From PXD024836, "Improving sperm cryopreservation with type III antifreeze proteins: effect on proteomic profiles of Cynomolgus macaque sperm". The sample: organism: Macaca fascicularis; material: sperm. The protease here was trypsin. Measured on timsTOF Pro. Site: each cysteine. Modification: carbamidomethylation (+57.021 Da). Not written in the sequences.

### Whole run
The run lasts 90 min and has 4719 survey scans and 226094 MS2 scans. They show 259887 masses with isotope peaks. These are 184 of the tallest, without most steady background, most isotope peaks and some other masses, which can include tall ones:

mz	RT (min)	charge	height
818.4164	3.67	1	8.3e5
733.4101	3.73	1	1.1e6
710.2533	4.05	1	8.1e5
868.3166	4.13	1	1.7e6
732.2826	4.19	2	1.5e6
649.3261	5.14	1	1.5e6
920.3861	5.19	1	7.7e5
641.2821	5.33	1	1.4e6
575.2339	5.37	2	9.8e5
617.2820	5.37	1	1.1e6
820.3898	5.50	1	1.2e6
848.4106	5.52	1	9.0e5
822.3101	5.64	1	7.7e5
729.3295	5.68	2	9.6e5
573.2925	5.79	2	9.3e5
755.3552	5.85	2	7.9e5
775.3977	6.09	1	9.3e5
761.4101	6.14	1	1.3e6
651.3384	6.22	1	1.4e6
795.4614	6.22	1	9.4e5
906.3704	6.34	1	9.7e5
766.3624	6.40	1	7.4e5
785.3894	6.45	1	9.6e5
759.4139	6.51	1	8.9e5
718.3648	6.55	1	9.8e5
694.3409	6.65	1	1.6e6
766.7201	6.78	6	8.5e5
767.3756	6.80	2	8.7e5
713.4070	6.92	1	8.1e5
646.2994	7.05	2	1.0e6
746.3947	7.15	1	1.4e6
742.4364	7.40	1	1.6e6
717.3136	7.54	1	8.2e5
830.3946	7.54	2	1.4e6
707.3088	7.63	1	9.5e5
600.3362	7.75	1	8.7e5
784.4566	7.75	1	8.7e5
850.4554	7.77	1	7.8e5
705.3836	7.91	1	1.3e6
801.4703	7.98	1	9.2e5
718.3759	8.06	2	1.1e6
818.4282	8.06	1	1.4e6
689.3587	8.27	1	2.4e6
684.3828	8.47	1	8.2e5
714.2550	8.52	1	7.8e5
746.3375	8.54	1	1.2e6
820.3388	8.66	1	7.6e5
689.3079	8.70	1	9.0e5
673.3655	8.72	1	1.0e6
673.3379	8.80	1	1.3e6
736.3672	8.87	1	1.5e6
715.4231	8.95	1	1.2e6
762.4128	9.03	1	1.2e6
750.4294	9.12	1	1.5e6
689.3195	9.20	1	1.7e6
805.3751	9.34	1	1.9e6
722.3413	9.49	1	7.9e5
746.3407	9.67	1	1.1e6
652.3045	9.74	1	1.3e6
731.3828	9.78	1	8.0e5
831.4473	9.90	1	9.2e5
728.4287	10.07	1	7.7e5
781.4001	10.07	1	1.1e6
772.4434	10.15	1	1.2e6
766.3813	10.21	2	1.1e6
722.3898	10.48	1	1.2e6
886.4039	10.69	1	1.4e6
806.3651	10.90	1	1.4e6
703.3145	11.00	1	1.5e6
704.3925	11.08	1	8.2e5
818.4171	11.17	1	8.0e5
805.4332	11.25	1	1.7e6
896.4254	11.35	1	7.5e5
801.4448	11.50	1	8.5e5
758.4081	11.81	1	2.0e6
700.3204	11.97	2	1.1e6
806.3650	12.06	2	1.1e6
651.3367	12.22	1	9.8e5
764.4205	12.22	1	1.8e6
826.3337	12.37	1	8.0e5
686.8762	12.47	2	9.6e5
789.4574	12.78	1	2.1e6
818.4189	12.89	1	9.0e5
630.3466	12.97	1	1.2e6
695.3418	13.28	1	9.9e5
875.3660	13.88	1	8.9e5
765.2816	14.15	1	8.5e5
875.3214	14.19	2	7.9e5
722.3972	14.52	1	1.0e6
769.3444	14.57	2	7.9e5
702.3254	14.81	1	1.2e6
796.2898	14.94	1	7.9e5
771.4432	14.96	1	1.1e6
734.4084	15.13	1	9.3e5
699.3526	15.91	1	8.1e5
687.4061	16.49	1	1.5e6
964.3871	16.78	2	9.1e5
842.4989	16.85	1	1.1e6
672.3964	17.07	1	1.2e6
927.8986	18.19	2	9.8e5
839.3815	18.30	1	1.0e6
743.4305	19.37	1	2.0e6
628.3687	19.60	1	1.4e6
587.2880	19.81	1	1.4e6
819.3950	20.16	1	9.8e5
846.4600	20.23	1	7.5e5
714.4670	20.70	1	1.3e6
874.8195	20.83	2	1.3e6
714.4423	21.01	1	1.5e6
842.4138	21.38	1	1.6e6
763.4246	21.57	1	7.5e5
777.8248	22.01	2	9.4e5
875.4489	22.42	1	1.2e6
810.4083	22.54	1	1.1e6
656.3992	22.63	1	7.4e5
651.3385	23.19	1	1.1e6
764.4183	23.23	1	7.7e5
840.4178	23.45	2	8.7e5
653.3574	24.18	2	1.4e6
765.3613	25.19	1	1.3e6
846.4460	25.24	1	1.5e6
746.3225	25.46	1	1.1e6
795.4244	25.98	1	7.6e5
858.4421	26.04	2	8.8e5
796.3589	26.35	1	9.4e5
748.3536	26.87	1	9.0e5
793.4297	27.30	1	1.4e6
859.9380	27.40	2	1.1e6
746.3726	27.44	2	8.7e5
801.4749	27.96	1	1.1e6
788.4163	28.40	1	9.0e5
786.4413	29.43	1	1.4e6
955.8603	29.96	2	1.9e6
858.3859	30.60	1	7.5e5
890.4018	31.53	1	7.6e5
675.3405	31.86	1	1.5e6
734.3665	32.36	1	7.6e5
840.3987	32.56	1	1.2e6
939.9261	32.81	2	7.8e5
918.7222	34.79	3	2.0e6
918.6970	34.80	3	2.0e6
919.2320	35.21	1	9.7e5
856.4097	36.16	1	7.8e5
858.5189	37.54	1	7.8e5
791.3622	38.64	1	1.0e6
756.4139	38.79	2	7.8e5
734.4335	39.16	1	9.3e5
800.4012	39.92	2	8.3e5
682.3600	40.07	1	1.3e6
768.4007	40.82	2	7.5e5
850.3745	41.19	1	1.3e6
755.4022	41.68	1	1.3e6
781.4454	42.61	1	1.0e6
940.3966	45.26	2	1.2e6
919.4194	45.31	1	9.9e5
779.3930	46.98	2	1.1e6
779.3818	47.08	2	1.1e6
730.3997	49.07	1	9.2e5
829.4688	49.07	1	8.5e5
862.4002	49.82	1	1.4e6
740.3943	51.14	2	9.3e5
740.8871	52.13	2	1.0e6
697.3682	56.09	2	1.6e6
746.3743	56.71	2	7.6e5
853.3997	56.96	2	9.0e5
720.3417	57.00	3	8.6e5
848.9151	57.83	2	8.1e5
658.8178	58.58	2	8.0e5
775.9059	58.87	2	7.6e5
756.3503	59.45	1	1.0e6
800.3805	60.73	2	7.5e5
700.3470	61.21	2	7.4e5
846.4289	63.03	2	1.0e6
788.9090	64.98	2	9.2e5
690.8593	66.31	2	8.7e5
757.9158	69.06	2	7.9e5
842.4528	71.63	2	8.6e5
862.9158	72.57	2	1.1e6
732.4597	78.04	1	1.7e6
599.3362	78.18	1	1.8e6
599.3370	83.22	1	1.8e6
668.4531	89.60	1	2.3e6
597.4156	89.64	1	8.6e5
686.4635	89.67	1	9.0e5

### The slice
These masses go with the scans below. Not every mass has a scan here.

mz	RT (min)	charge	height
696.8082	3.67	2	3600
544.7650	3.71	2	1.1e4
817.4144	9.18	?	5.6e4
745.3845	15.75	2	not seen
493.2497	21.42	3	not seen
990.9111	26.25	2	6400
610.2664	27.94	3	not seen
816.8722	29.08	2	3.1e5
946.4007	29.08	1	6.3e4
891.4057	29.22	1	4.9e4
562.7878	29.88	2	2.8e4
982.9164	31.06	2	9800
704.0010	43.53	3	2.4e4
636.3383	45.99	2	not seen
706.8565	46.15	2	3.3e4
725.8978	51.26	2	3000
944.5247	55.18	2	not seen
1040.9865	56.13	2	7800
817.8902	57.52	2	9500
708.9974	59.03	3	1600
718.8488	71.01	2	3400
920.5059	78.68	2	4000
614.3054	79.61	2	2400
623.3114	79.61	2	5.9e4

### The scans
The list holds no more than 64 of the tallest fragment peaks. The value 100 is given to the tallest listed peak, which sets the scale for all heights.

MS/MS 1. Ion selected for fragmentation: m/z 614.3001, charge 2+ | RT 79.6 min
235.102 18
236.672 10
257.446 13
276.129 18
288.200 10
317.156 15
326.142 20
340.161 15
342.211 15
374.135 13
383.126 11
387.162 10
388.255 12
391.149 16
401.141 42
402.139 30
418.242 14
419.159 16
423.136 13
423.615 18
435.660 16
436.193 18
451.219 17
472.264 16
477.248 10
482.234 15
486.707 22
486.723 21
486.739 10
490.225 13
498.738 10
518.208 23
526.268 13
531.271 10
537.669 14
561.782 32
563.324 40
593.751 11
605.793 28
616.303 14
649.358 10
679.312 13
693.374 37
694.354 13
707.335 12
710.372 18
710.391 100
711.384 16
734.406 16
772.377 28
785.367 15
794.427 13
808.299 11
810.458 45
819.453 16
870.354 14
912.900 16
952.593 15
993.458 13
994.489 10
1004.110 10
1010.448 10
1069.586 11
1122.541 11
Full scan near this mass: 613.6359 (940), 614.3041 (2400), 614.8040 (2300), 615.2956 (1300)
ID: DFSS[Dehydrated]VFQFLR (10%); alternatively DFS[Dehydrated]SVFQFLR (10%); alternatively D[Dehydrated]FSSVFQFLR (10%); alternatively something unlisted (70%)
Marked peaks, taking the likeliest candidate: y2 at 288.200, y4 at 563.324, y5 at 710.391, b4 at 419.159, y3-NH3 at 418.242, y5-NH3 at 693.374, b4-H2O at 401.141, parent-NH3²⁺ at 605.793

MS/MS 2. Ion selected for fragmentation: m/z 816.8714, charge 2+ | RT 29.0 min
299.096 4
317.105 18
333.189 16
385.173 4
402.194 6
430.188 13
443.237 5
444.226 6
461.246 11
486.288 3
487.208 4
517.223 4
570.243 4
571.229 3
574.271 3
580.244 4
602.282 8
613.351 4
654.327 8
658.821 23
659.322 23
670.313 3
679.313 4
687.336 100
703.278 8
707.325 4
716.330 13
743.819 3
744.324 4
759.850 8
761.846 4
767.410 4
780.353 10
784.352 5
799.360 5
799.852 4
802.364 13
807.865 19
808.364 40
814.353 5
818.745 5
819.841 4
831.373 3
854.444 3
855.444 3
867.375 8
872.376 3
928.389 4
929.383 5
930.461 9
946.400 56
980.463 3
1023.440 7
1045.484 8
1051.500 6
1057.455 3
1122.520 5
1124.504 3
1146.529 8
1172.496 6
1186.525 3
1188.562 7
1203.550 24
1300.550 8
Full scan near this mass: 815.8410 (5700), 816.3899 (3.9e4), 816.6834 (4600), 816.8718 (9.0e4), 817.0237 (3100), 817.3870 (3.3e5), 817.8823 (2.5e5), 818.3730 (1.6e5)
ID: NSDIGTDKDPEQWK (99%)
Marked peaks: y2 at 333.189, y3 at 461.246, y5 at 687.336, y6 at 802.364, y7 at 930.461, y8 at 1045.484, y9 at 1146.529, y10 at 1203.550, y10²⁺ at 602.282, y11²⁺ at 658.821, y12²⁺ at 716.330, y13²⁺ at 759.850, b3 at 317.105, b4 at 430.188, b5 at 487.208, b7 at 703.278, b8 at 831.373, b9 at 946.400, b11 at 1172.496, b12 at 1300.550, b13²⁺ at 743.819, y3-H2O at 443.237, y5-NH3 at 670.313, y6-H2O at 784.352, y10-NH3 at 1186.525, y12-H2O²⁺ at 707.325, b3-H2O at 299.096, b6-H2O at 570.243, b6-NH3 at 571.229, b8-NH3 at 814.353, b9-H2O at 928.389, b9-NH3 at 929.383, a4 at 402.194, parent-H2O²⁺ at 807.865, parent-NH3²⁺ at 808.364, y11²⁺+i at 659.322, b13²⁺+i at 744.324

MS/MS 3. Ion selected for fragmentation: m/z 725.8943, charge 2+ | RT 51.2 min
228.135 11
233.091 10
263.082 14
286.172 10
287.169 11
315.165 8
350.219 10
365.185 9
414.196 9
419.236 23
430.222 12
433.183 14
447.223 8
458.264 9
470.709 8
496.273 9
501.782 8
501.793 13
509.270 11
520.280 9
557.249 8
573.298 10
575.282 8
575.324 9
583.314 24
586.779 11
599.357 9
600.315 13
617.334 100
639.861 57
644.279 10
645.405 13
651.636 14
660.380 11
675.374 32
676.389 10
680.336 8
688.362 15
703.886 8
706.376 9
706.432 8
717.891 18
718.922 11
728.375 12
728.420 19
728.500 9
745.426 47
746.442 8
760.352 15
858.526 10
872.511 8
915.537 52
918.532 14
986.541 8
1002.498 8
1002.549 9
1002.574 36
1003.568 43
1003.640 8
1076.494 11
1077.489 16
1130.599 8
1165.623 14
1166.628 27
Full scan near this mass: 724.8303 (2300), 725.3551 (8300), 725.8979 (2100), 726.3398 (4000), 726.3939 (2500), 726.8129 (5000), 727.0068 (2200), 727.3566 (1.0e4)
ID: TALYSGLKPTMIR (90%)
Marked peaks: y3 at 419.236, y4 at 520.280, y5 at 617.334, y6 at 745.426, y7 at 858.526, y8 at 915.537, y8²⁺ at 458.264, y9 at 1002.574, y9²⁺ at 501.793, y10 at 1165.623, y10²⁺ at 583.314, y11²⁺ at 639.861, y12²⁺ at 675.374, b3 at 286.172, b7 at 706.376, y5-NH3 at 600.315, b6-H2O at 575.282, b7-H2O at 688.362, b11-H2O²⁺ at 573.298, TM internal at 233.091

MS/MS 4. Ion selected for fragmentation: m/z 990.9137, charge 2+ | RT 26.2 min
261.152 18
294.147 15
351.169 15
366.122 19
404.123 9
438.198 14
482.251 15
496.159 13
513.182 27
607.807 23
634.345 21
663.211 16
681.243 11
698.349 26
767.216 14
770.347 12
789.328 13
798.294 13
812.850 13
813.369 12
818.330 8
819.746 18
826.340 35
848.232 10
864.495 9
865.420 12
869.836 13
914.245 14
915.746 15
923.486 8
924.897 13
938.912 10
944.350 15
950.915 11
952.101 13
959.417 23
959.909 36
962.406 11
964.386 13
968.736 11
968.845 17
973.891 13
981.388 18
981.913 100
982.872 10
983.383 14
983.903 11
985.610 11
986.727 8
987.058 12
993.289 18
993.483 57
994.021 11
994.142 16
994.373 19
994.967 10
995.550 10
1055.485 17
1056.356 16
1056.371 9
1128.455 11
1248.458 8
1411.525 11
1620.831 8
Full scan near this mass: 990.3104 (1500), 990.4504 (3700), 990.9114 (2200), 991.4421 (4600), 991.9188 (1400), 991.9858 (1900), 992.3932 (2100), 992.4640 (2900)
ID: EQCQDHQELDFISGM[Oxidation]K (65%); alternatively something unlisted (35%)
Marked peaks: y2 at 294.147, y3 at 351.169, y4 at 438.198, y6 at 698.349, y7 at 813.369, y9 at 1055.485, b6 at 798.294, parent-H2O²⁺ at 981.913

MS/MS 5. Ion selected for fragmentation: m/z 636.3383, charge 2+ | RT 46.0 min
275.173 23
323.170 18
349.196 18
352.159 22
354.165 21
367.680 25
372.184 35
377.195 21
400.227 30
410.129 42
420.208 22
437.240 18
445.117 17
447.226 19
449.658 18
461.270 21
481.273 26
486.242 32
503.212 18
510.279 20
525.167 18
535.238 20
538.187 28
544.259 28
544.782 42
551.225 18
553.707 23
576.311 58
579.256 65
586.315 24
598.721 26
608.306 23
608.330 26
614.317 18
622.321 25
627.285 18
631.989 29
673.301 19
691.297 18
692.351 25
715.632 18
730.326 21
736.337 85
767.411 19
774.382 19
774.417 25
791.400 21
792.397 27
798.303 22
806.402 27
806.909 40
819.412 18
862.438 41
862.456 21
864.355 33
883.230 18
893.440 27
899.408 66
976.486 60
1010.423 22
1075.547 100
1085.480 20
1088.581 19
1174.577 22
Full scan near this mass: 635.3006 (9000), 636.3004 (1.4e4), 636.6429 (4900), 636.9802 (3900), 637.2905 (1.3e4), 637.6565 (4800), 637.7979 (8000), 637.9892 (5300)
ID: PVVNAVIDDTTK (99%)
Marked peaks: y5 at 579.256, y6 at 692.351, y7 at 791.400, y8 at 862.456, y9 at 976.486, y10 at 1075.547, b5 at 481.273, y7-NH3 at 774.382

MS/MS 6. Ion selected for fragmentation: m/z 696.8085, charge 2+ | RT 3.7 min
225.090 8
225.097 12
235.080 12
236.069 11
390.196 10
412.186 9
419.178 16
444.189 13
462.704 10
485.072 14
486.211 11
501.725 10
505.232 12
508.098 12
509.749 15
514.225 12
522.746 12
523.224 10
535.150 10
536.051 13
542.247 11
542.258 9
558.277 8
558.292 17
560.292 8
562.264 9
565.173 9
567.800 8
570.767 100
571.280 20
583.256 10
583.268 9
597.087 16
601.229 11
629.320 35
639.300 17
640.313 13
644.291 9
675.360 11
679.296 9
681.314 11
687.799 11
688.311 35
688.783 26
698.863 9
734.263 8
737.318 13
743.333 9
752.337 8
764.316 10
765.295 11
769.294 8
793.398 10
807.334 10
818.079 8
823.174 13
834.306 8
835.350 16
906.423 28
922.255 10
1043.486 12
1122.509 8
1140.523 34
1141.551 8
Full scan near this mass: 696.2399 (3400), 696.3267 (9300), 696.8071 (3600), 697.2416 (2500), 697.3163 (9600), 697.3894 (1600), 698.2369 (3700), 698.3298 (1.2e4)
ID: DHPHNYAPANEK (99%)
Marked peaks: y3 at 390.196, y5 at 558.292, y6 at 629.320, y8 at 906.423, y9 at 1043.486, y10 at 1140.523, y10²⁺ at 570.767, y11²⁺ at 639.300, b6 at 764.316, b7 at 835.350, y10-H2O at 1122.509, y10-NH3²⁺ at 562.264, b2-H2O at 235.080, a2 at 225.097, parent-H2O²⁺ at 687.799, parent-NH3²⁺ at 688.311, PHNYA internal at 583.256

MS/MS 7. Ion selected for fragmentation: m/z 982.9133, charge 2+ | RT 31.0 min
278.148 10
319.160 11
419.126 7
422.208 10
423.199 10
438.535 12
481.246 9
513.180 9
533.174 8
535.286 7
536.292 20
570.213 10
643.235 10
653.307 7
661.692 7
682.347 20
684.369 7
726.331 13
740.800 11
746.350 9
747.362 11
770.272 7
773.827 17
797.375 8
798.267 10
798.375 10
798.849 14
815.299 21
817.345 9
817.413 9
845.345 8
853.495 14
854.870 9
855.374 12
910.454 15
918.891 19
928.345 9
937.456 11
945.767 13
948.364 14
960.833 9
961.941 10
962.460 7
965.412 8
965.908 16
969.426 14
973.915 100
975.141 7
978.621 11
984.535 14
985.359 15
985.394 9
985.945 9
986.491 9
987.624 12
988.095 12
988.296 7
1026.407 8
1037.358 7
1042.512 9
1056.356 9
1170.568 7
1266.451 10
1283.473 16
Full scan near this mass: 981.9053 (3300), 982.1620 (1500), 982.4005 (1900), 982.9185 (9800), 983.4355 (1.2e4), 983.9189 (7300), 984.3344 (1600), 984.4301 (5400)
ID: EQCQDHQELDFISGMK (90%)
Marked peaks: y2 at 278.148, y4 at 422.208, y5 at 535.286, y6 at 682.347, y7 at 797.375, y8 at 910.454, b6 at 798.267, b10 at 1283.473, y14-H2O²⁺ at 845.345, b8-H2O at 1037.358, b10-NH3 at 1266.451, a6 at 770.272, parent-H2O²⁺ at 973.915

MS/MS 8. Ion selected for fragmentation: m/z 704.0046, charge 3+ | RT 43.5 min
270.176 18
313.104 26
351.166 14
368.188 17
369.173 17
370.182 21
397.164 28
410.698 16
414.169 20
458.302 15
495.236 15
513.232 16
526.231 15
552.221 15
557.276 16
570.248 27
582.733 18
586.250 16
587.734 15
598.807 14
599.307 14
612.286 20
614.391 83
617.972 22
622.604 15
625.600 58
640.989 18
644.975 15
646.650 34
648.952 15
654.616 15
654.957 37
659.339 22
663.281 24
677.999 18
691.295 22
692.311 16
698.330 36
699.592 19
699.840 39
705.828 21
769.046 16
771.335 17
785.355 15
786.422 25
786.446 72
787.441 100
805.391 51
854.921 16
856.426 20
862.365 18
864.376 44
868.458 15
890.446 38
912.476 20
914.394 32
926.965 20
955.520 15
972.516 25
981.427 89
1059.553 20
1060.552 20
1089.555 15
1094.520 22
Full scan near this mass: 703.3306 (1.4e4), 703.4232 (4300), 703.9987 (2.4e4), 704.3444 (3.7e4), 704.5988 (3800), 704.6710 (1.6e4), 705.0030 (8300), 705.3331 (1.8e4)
ID: DGSAAVHFEHSWGDGVAVLR (99%)
Marked peaks: y4 at 458.302, y6 at 614.391, y8 at 786.446, y9 at 972.516, y10 at 1059.553, y11²⁺ at 598.807, y14²⁺ at 805.391, y15²⁺ at 854.921, y16²⁺ at 890.446, y18³⁺ at 646.650, b8 at 785.355, b9 at 914.394, b10²⁺ at 526.231, b13²⁺ at 691.295, b17²⁺ at 862.365, parent-NH3³⁺ at 698.330, y11²⁺+i at 599.307, y10+i at 1060.552

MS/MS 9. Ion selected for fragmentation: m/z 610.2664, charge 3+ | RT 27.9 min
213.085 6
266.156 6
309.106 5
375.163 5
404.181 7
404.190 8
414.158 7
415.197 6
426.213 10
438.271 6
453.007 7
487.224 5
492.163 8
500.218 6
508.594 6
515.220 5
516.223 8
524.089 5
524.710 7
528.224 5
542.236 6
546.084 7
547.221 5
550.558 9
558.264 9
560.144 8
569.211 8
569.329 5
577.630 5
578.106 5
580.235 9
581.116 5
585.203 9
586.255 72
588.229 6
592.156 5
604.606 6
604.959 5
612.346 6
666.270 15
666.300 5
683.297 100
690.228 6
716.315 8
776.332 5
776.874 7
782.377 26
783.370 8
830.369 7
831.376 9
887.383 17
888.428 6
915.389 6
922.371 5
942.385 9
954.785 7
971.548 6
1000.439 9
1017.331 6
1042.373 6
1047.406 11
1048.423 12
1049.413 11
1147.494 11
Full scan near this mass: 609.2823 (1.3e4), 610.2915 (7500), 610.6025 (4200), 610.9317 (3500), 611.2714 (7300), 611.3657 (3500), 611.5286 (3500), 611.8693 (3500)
ID: [Gln->pyro-Glu]-QQFQAPVCGFPCNHR (99%)
Marked peaks: y3 at 426.213, y5 at 683.297, y6 at 830.369, y7 at 887.383, y8 at 1047.406, b4 at 515.220, b5 at 586.255, b7 at 782.377, b8 at 942.385, y4-NH3 at 569.211, y5-NH3 at 666.270, a4 at 487.224, a5 at 558.264, QFQ internal at 404.190

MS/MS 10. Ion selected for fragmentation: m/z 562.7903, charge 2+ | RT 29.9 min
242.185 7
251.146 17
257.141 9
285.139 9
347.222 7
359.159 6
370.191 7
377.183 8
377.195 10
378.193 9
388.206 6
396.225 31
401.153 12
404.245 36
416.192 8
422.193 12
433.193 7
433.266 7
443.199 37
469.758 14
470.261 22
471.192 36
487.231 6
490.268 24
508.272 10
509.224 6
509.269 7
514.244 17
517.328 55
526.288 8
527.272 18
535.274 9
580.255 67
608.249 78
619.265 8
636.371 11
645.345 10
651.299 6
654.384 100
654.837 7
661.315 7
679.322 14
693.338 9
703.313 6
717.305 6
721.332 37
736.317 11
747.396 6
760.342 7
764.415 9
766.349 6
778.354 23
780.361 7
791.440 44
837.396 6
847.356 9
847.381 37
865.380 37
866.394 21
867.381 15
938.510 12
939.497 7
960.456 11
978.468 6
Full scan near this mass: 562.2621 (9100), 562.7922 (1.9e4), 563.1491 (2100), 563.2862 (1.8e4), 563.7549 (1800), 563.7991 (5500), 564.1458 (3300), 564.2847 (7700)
ID: ADFHHIGSIK (99%)
Marked peaks: y3 at 347.222, y4 at 404.245, y5 at 517.328, y6 at 654.384, y7 at 791.440, y7²⁺ at 396.225, y8 at 938.510, y8²⁺ at 469.758, y9²⁺ at 527.272, b4 at 471.192, b5 at 608.249, b6 at 721.332, b7 at 778.354, b8 at 865.380, b8²⁺ at 433.193, b9 at 978.468, y2-H2O at 242.185, y6-H2O at 636.371, b7-H2O at 760.342, b8-H2O at 847.381, b9-H2O at 960.456, a4 at 443.199, a5 at 580.255, a6 at 693.338, HI internal at 251.146, HHI internal at 388.206, FHHI internal at 535.274

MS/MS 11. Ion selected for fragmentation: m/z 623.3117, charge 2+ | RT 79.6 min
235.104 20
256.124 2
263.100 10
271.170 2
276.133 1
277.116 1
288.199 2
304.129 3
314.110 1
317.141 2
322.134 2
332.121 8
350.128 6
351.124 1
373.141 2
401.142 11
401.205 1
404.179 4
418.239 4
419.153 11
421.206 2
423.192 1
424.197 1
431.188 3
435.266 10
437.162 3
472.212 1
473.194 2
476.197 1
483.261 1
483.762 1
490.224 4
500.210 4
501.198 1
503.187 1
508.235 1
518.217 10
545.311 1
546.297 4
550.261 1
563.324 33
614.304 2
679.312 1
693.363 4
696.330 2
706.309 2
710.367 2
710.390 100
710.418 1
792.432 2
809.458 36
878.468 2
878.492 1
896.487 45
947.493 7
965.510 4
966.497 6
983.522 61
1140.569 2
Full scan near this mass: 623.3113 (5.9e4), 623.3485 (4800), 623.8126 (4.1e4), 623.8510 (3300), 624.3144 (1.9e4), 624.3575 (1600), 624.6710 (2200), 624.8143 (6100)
ID: DFSSVFQFLR (99%)
Marked peaks: y2 at 288.199, y3 at 435.266, y4 at 563.324, y5 at 710.390, y6 at 809.458, y7 at 896.487, y8 at 983.522, b2 at 263.100, b3 at 350.128, b4 at 437.162, y2-NH3 at 271.170, y3-NH3 at 418.239, y4-H2O at 545.311, y4-NH3 at 546.297, y5-NH3 at 693.363, y6-NH3 at 792.432, y8-H2O at 965.510, y8-NH3 at 966.497, y8-H2O²⁺ at 483.261, b3-H2O at 332.121, b4-H2O at 419.153, b5-H2O at 518.217, a2 at 235.104, a3 at 322.134, parent-H2O²⁺ at 614.304, FQ internal at 276.133, FSSV internal at 421.206, y8-H2O²⁺+i at 483.762

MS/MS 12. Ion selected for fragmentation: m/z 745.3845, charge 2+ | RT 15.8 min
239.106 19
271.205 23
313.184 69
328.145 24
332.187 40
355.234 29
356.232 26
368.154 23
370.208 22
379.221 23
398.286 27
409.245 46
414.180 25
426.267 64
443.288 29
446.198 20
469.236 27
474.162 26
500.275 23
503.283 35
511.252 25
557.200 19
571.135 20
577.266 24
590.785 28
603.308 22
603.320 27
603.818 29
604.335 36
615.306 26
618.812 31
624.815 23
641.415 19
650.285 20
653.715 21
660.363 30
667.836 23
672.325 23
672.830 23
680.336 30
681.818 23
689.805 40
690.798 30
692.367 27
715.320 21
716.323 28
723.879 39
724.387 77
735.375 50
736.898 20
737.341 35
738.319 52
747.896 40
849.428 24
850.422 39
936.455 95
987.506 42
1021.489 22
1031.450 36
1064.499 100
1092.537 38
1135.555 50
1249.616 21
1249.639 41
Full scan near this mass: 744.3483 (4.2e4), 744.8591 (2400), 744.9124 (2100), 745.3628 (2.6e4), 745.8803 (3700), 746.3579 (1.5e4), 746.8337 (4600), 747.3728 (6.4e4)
ID: LQLAQSNMTK[Carbamyl]GQK (85%); alternatively something unlisted (15%)
Marked peaks: y3 at 332.187, y4 at 503.283, y5 at 604.335, y6 at 735.375, y7 at 849.428, y8 at 936.455, y9 at 1064.499, y10 at 1135.555, y11²⁺ at 624.815, b3 at 355.234, b4 at 426.267, b9 at 987.506, b12²⁺ at 672.325, y12-NH3²⁺ at 680.336, b4-NH3 at 409.245, QLA internal at 313.184, b12²⁺+i at 672.830

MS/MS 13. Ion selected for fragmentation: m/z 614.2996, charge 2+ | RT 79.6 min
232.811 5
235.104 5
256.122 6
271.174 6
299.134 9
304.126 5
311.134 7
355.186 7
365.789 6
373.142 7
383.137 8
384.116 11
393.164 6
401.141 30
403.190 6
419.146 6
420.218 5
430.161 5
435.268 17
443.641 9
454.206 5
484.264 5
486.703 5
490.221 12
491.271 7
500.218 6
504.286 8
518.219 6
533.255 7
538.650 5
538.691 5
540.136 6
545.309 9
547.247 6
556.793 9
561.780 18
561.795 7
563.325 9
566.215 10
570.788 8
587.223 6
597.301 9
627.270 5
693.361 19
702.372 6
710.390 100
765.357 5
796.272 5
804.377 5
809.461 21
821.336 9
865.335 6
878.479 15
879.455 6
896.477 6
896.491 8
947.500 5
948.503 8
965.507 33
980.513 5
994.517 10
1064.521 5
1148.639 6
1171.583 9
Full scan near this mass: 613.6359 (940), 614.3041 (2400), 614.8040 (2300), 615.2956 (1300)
Relative to scan 11, the neutral mass is about 18.02 Da lighter. Shared peaks include scan 11's y3, y4, y5 and y6. Moved by the same mass: scan 11's y7 to 878.479, y8 to 965.507.
ID: DFSS[Dehydrated]VFQFLR (60%); alternatively DFS[Dehydrated]SVFQFLR (25%)
Marked peaks, taking the likeliest candidate: y3 at 435.268, y4 at 563.325, y5 at 710.390, y6 at 809.461, y7 at 878.479, y8 at 965.507, y9²⁺ at 556.793, b5 at 518.219, y2-NH3 at 271.174, y5-NH3 at 693.361, y8-H2O at 947.500, b4-H2O at 401.141, a2 at 235.104, a5 at 490.221, FSS[Dehydrated] internal at 304.126, FSS[Dehydrated]V internal at 403.190

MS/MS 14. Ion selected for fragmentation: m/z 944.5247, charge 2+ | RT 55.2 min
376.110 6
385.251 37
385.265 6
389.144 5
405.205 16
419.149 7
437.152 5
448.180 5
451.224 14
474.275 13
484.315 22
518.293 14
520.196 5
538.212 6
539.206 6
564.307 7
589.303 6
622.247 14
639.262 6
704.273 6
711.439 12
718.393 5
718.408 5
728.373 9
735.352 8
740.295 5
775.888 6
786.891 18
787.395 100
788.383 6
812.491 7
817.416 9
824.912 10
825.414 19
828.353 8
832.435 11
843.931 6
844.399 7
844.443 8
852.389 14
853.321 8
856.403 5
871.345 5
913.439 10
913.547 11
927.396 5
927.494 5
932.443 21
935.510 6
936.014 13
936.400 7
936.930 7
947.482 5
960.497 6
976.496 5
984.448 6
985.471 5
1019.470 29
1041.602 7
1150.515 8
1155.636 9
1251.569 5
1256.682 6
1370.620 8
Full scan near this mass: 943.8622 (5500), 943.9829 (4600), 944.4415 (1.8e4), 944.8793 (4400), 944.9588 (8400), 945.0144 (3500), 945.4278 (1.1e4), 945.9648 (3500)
ID: LLLEYTNQTTQVVPLR (99%)
Marked peaks: y3 at 385.251, y4 at 484.315, y6 at 711.439, y7 at 812.491, y8 at 913.547, y9 at 1041.602, y10 at 1155.636, y11 at 1256.682, parent-H2O²⁺ at 935.510, parent-NH3²⁺ at 936.014

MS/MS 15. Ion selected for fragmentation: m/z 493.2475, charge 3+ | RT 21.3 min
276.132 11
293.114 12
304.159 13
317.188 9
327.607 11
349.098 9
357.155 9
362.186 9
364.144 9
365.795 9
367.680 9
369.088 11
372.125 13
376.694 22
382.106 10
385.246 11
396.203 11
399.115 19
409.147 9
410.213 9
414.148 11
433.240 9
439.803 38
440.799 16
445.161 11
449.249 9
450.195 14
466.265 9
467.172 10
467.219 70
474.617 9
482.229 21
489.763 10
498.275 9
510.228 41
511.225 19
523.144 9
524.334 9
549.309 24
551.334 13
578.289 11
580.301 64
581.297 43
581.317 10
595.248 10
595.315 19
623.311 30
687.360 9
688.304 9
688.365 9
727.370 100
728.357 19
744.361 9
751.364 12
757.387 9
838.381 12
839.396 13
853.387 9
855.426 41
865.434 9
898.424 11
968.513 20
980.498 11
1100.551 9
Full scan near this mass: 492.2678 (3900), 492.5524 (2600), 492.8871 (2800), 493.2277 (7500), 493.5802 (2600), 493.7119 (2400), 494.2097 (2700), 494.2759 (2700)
ID: DKEHIQFLYER (99%)
Marked peaks: y2 at 304.159, y3 at 467.219, y4 at 580.301, y5 at 727.370, y6 at 855.426, y7 at 968.513, b4 at 510.228, b5 at 623.311, b6 at 751.364, b7 at 898.424, y3-NH3 at 450.195, b6-NH3²⁺ at 367.680, a4 at 482.229, a5 at 595.315

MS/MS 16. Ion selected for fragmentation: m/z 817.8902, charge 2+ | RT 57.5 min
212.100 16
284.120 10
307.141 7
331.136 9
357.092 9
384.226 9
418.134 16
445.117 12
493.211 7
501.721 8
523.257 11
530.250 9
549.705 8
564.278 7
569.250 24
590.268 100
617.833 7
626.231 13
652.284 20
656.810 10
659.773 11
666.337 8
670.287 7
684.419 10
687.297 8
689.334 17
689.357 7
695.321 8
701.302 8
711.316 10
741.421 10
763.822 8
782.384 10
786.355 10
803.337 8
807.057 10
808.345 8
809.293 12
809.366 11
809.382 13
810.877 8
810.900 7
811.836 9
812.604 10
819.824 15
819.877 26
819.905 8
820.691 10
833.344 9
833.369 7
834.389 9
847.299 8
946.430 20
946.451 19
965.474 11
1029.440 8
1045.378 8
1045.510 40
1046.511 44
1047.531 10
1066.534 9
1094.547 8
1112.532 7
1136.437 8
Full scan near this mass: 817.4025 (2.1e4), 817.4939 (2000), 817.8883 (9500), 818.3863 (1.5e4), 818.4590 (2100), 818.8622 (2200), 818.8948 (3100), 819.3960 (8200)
ID: QES[Dehydrated]EITYLVPWCK (30%); alternatively QE[Dehydrated]SEITYLVPWCK (25%); alternatively QESE[Dehydrated]ITYLVPWCK (25%); alternatively something unlisted (20%)
Marked peaks, taking the likeliest candidate: y2 at 307.141, y3 at 493.211, y4 at 590.268, y5 at 689.334, y7 at 965.474, y8 at 1066.534, y11²⁺ at 689.357, b5 at 569.250, b6 at 670.287, b7 at 833.369, b8 at 946.451, b9 at 1045.510, b6-H2O at 652.284, parent-NH3²⁺ at 809.382, b9+i at 1046.511

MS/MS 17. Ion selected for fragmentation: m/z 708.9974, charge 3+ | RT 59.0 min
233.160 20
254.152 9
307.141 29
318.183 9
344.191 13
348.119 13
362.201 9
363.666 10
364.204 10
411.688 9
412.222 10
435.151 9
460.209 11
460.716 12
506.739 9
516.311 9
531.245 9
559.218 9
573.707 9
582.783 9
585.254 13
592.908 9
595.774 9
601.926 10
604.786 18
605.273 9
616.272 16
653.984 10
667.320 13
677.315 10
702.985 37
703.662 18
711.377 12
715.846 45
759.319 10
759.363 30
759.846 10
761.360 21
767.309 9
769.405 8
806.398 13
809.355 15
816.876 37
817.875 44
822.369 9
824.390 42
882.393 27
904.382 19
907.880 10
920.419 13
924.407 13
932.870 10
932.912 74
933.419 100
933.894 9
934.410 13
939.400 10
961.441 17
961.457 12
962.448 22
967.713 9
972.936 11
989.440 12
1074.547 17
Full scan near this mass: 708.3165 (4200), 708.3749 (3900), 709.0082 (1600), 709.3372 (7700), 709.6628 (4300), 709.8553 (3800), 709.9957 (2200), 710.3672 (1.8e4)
ID: FLTMDSPMQIHFEQLCK (99%)
Marked peaks: y2 at 307.141, y5 at 677.315, y6 at 824.390, y7 at 961.457, y8 at 1074.547, y10²⁺ at 667.320, y11²⁺ at 715.846, y12²⁺ at 759.363, y13²⁺ at 816.876, y14²⁺ at 882.393, y15²⁺ at 932.912, b3 at 362.201, y15-NH3²⁺ at 924.407, b3-H2O at 344.191, a2 at 233.160, parent-H2O³⁺ at 702.985, TMD internal at 348.119, TMDS internal at 435.151, y15²⁺+i at 933.419

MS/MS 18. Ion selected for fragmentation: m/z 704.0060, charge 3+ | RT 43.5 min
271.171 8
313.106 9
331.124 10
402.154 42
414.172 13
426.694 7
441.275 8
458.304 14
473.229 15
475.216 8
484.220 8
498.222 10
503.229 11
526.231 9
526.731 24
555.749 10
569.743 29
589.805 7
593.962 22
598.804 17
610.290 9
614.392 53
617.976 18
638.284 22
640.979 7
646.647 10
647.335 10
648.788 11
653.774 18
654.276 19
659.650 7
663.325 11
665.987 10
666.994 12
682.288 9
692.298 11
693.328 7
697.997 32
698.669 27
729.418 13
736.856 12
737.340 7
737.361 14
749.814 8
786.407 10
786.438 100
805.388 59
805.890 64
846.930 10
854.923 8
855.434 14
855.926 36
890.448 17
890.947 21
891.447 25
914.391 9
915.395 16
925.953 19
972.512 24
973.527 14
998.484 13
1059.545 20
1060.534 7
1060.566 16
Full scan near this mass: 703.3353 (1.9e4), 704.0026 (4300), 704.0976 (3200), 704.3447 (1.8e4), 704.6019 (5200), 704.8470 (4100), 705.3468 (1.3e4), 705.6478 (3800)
Same precursor as scan 8 and at about the same time. Shared peaks include that scan's y8, y9, y10, y11²⁺, y14²⁺, y15²⁺, y16²⁺ and y18³⁺.
ID: DGSAAVHFEHSWGDGVAVLR (99%)
Marked peaks: y4 at 458.304, y6 at 614.392, y7 at 729.418, y8 at 786.438, y9 at 972.512, y10 at 1059.545, y11²⁺ at 598.804, y12²⁺ at 663.325, y13²⁺ at 736.856, y14²⁺ at 805.388, y15²⁺ at 854.923, y16²⁺ at 890.448, y17²⁺ at 925.953, y18³⁺ at 646.647, b4 at 331.124, b5 at 402.154, b7 at 638.284, b9 at 914.391, b10²⁺ at 526.231, b11²⁺ at 569.743, y2-NH3 at 271.171, y4-NH3 at 441.275, y11-H2O²⁺ at 589.805, b4-H2O at 313.106, b12-H2O²⁺ at 653.774, b13-H2O²⁺ at 682.288, a7 at 610.290, parent-H2O³⁺ at 697.997, HFE internal at 414.172, b12-H2O²⁺+i at 654.276, y13²⁺+i at 737.361, y14²⁺+i at 805.890, y16²⁺+i at 890.947, y16²⁺+2i at 891.447

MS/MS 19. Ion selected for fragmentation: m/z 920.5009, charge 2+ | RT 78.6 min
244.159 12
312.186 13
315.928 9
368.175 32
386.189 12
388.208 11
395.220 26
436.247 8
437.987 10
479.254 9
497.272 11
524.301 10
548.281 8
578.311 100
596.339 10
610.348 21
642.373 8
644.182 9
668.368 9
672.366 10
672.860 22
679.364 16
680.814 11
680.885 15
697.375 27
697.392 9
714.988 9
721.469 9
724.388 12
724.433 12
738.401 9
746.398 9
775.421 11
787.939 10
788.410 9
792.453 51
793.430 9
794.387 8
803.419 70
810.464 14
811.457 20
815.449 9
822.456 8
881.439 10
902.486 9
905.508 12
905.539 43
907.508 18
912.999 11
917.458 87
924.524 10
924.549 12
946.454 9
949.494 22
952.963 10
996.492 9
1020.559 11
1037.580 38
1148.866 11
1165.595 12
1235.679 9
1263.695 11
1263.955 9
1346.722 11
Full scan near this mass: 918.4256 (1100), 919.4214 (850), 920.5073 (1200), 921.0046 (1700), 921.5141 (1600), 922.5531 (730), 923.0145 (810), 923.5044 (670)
ID: ISIPANTLINPQPITTF (90%)
Marked peaks: y3 at 368.175, y5 at 578.311, y7 at 803.419, y8 at 917.458, b6 at 596.339, b7 at 697.392, b8 at 810.464, b10 at 1037.580, b7-H2O at 679.364, b8-H2O at 792.453, b8-NH3 at 793.430, b9-H2O at 905.539, b10-NH3 at 1020.559, PIT internal at 312.186, PQPI internal at 436.247, PANTLI internal at 610.348

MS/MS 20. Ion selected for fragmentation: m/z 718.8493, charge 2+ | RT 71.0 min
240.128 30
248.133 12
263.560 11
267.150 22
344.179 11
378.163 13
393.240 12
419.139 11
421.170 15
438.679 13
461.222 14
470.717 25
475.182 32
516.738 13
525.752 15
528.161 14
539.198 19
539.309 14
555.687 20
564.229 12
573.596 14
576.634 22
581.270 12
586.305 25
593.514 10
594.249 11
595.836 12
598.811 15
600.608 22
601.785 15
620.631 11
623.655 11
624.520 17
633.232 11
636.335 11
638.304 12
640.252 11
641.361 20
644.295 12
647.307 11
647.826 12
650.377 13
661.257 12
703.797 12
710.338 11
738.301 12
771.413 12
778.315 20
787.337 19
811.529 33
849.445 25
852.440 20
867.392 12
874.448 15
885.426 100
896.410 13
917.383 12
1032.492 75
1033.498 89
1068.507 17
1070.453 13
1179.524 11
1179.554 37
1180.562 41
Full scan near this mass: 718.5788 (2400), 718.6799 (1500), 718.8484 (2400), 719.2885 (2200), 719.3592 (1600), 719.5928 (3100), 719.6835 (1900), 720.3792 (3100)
ID: GTVFFDEFTFVK (90%)
Marked peaks: y5 at 641.361, y7 at 885.426, y8 at 1032.492, y9 at 1179.554, parent-NH3²⁺ at 710.338, y8+i at 1033.498, y9+i at 1180.562

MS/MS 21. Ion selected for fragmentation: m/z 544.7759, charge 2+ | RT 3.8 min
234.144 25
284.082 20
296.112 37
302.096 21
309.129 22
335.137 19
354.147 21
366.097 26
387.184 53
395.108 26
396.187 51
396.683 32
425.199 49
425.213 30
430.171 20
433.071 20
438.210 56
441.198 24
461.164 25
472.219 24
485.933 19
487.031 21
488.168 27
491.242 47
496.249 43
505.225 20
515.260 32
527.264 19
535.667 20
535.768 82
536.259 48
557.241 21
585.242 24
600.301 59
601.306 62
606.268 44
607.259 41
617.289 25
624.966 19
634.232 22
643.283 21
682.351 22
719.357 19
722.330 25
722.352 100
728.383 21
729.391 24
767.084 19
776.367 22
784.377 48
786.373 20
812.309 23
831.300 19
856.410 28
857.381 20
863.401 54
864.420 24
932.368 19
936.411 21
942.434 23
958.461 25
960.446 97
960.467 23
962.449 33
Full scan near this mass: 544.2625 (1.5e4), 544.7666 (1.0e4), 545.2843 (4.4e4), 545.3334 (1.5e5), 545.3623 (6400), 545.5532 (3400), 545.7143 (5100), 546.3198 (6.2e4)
ID: KPSGLN[Deamidated]GEASK (99%)
Marked peaks: y2 at 234.144, y5 at 491.242, y6 at 606.268, y7 at 719.357, y8 at 776.367, y9 at 863.401, y10 at 960.467, b8 at 784.377, b10 at 942.434, y10-NH3²⁺ at 472.219, parent-H2O²⁺ at 535.768, parent-NH3²⁺ at 536.259, N[Deamidated]GE internal at 302.096

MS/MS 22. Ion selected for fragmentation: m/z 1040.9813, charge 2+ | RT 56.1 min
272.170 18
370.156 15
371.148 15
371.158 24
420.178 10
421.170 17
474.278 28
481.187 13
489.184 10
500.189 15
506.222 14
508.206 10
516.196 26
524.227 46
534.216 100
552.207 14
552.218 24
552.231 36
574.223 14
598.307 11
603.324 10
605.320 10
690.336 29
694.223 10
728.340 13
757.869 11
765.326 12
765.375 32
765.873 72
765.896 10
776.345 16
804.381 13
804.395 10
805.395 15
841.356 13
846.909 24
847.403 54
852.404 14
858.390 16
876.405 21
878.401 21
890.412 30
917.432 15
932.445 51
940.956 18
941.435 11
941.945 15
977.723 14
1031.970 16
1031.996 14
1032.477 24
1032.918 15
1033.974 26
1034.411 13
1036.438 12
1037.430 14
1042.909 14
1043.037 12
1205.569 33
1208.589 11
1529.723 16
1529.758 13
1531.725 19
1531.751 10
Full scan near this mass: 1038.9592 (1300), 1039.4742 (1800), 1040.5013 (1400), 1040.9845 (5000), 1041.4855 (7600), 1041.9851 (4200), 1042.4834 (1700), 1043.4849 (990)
ID: EATSYPNLCLQNSEWLR (99%)
Marked peaks: y3 at 474.278, y4 at 603.324, y6 at 804.395, y7 at 932.445, y9 at 1205.569, y12 at 1529.758, y12²⁺ at 765.375, y13²⁺ at 846.909, y14²⁺ at 890.412, y15²⁺ at 940.956, b5 at 552.231, b8 at 876.405, b9 at 1036.438, b4-H2O at 371.158, b5-H2O at 534.216, b8-H2O at 858.390, parent-H2O²⁺ at 1031.996, parent-NH3²⁺ at 1032.477

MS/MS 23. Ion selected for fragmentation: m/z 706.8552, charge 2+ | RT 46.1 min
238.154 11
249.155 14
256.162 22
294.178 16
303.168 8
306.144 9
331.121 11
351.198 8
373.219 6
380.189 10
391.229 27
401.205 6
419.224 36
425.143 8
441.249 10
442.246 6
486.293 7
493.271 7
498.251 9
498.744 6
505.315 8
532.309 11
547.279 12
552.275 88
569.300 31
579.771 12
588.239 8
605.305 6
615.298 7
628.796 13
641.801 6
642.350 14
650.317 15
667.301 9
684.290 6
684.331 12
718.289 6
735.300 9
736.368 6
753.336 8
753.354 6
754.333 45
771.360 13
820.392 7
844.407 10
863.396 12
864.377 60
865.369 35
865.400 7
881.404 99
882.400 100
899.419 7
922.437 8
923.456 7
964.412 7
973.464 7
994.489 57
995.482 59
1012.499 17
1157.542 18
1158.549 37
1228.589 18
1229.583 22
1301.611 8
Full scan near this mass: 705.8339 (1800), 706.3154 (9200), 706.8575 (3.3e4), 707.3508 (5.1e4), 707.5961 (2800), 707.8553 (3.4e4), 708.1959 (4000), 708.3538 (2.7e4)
ID: unknown

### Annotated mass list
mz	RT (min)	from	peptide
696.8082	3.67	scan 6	DHPHNYAPANEK
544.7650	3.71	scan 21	KPSGLN[Deamidated]GEASK
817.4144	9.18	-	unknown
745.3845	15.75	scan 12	LQLAQSNMTK[Carbamyl]GQK
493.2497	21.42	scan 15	DKEHIQFLYER
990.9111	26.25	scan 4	EQCQDHQELDFISGM[Oxidation]K (uncertain)
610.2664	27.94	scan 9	[Gln->pyro-Glu]-QQFQAPVCGFPCNHR
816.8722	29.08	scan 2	NSDIGTDKDPEQWK
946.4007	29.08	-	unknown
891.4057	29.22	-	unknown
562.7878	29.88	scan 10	ADFHHIGSIK
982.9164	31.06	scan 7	EQCQDHQELDFISGMK
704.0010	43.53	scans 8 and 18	DGSAAVHFEHSWGDGVAVLR
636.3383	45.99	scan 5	PVVNAVIDDTTK
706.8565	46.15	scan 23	unknown
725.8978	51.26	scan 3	TALYSGLKPTMIR
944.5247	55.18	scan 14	LLLEYTNQTTQVVPLR
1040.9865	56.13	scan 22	EATSYPNLCLQNSEWLR
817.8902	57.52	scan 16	QES[Dehydrated]EITYLVPWCK (site uncertain)
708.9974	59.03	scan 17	FLTMDSPMQIHFEQLCK
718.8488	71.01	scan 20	GTVFFDEFTFVK
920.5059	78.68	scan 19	ISIPANTLINPQPITTF
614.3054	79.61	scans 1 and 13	DFSS[Dehydrated]VFQFLR (site uncertain)
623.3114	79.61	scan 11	DFSSVFQFLR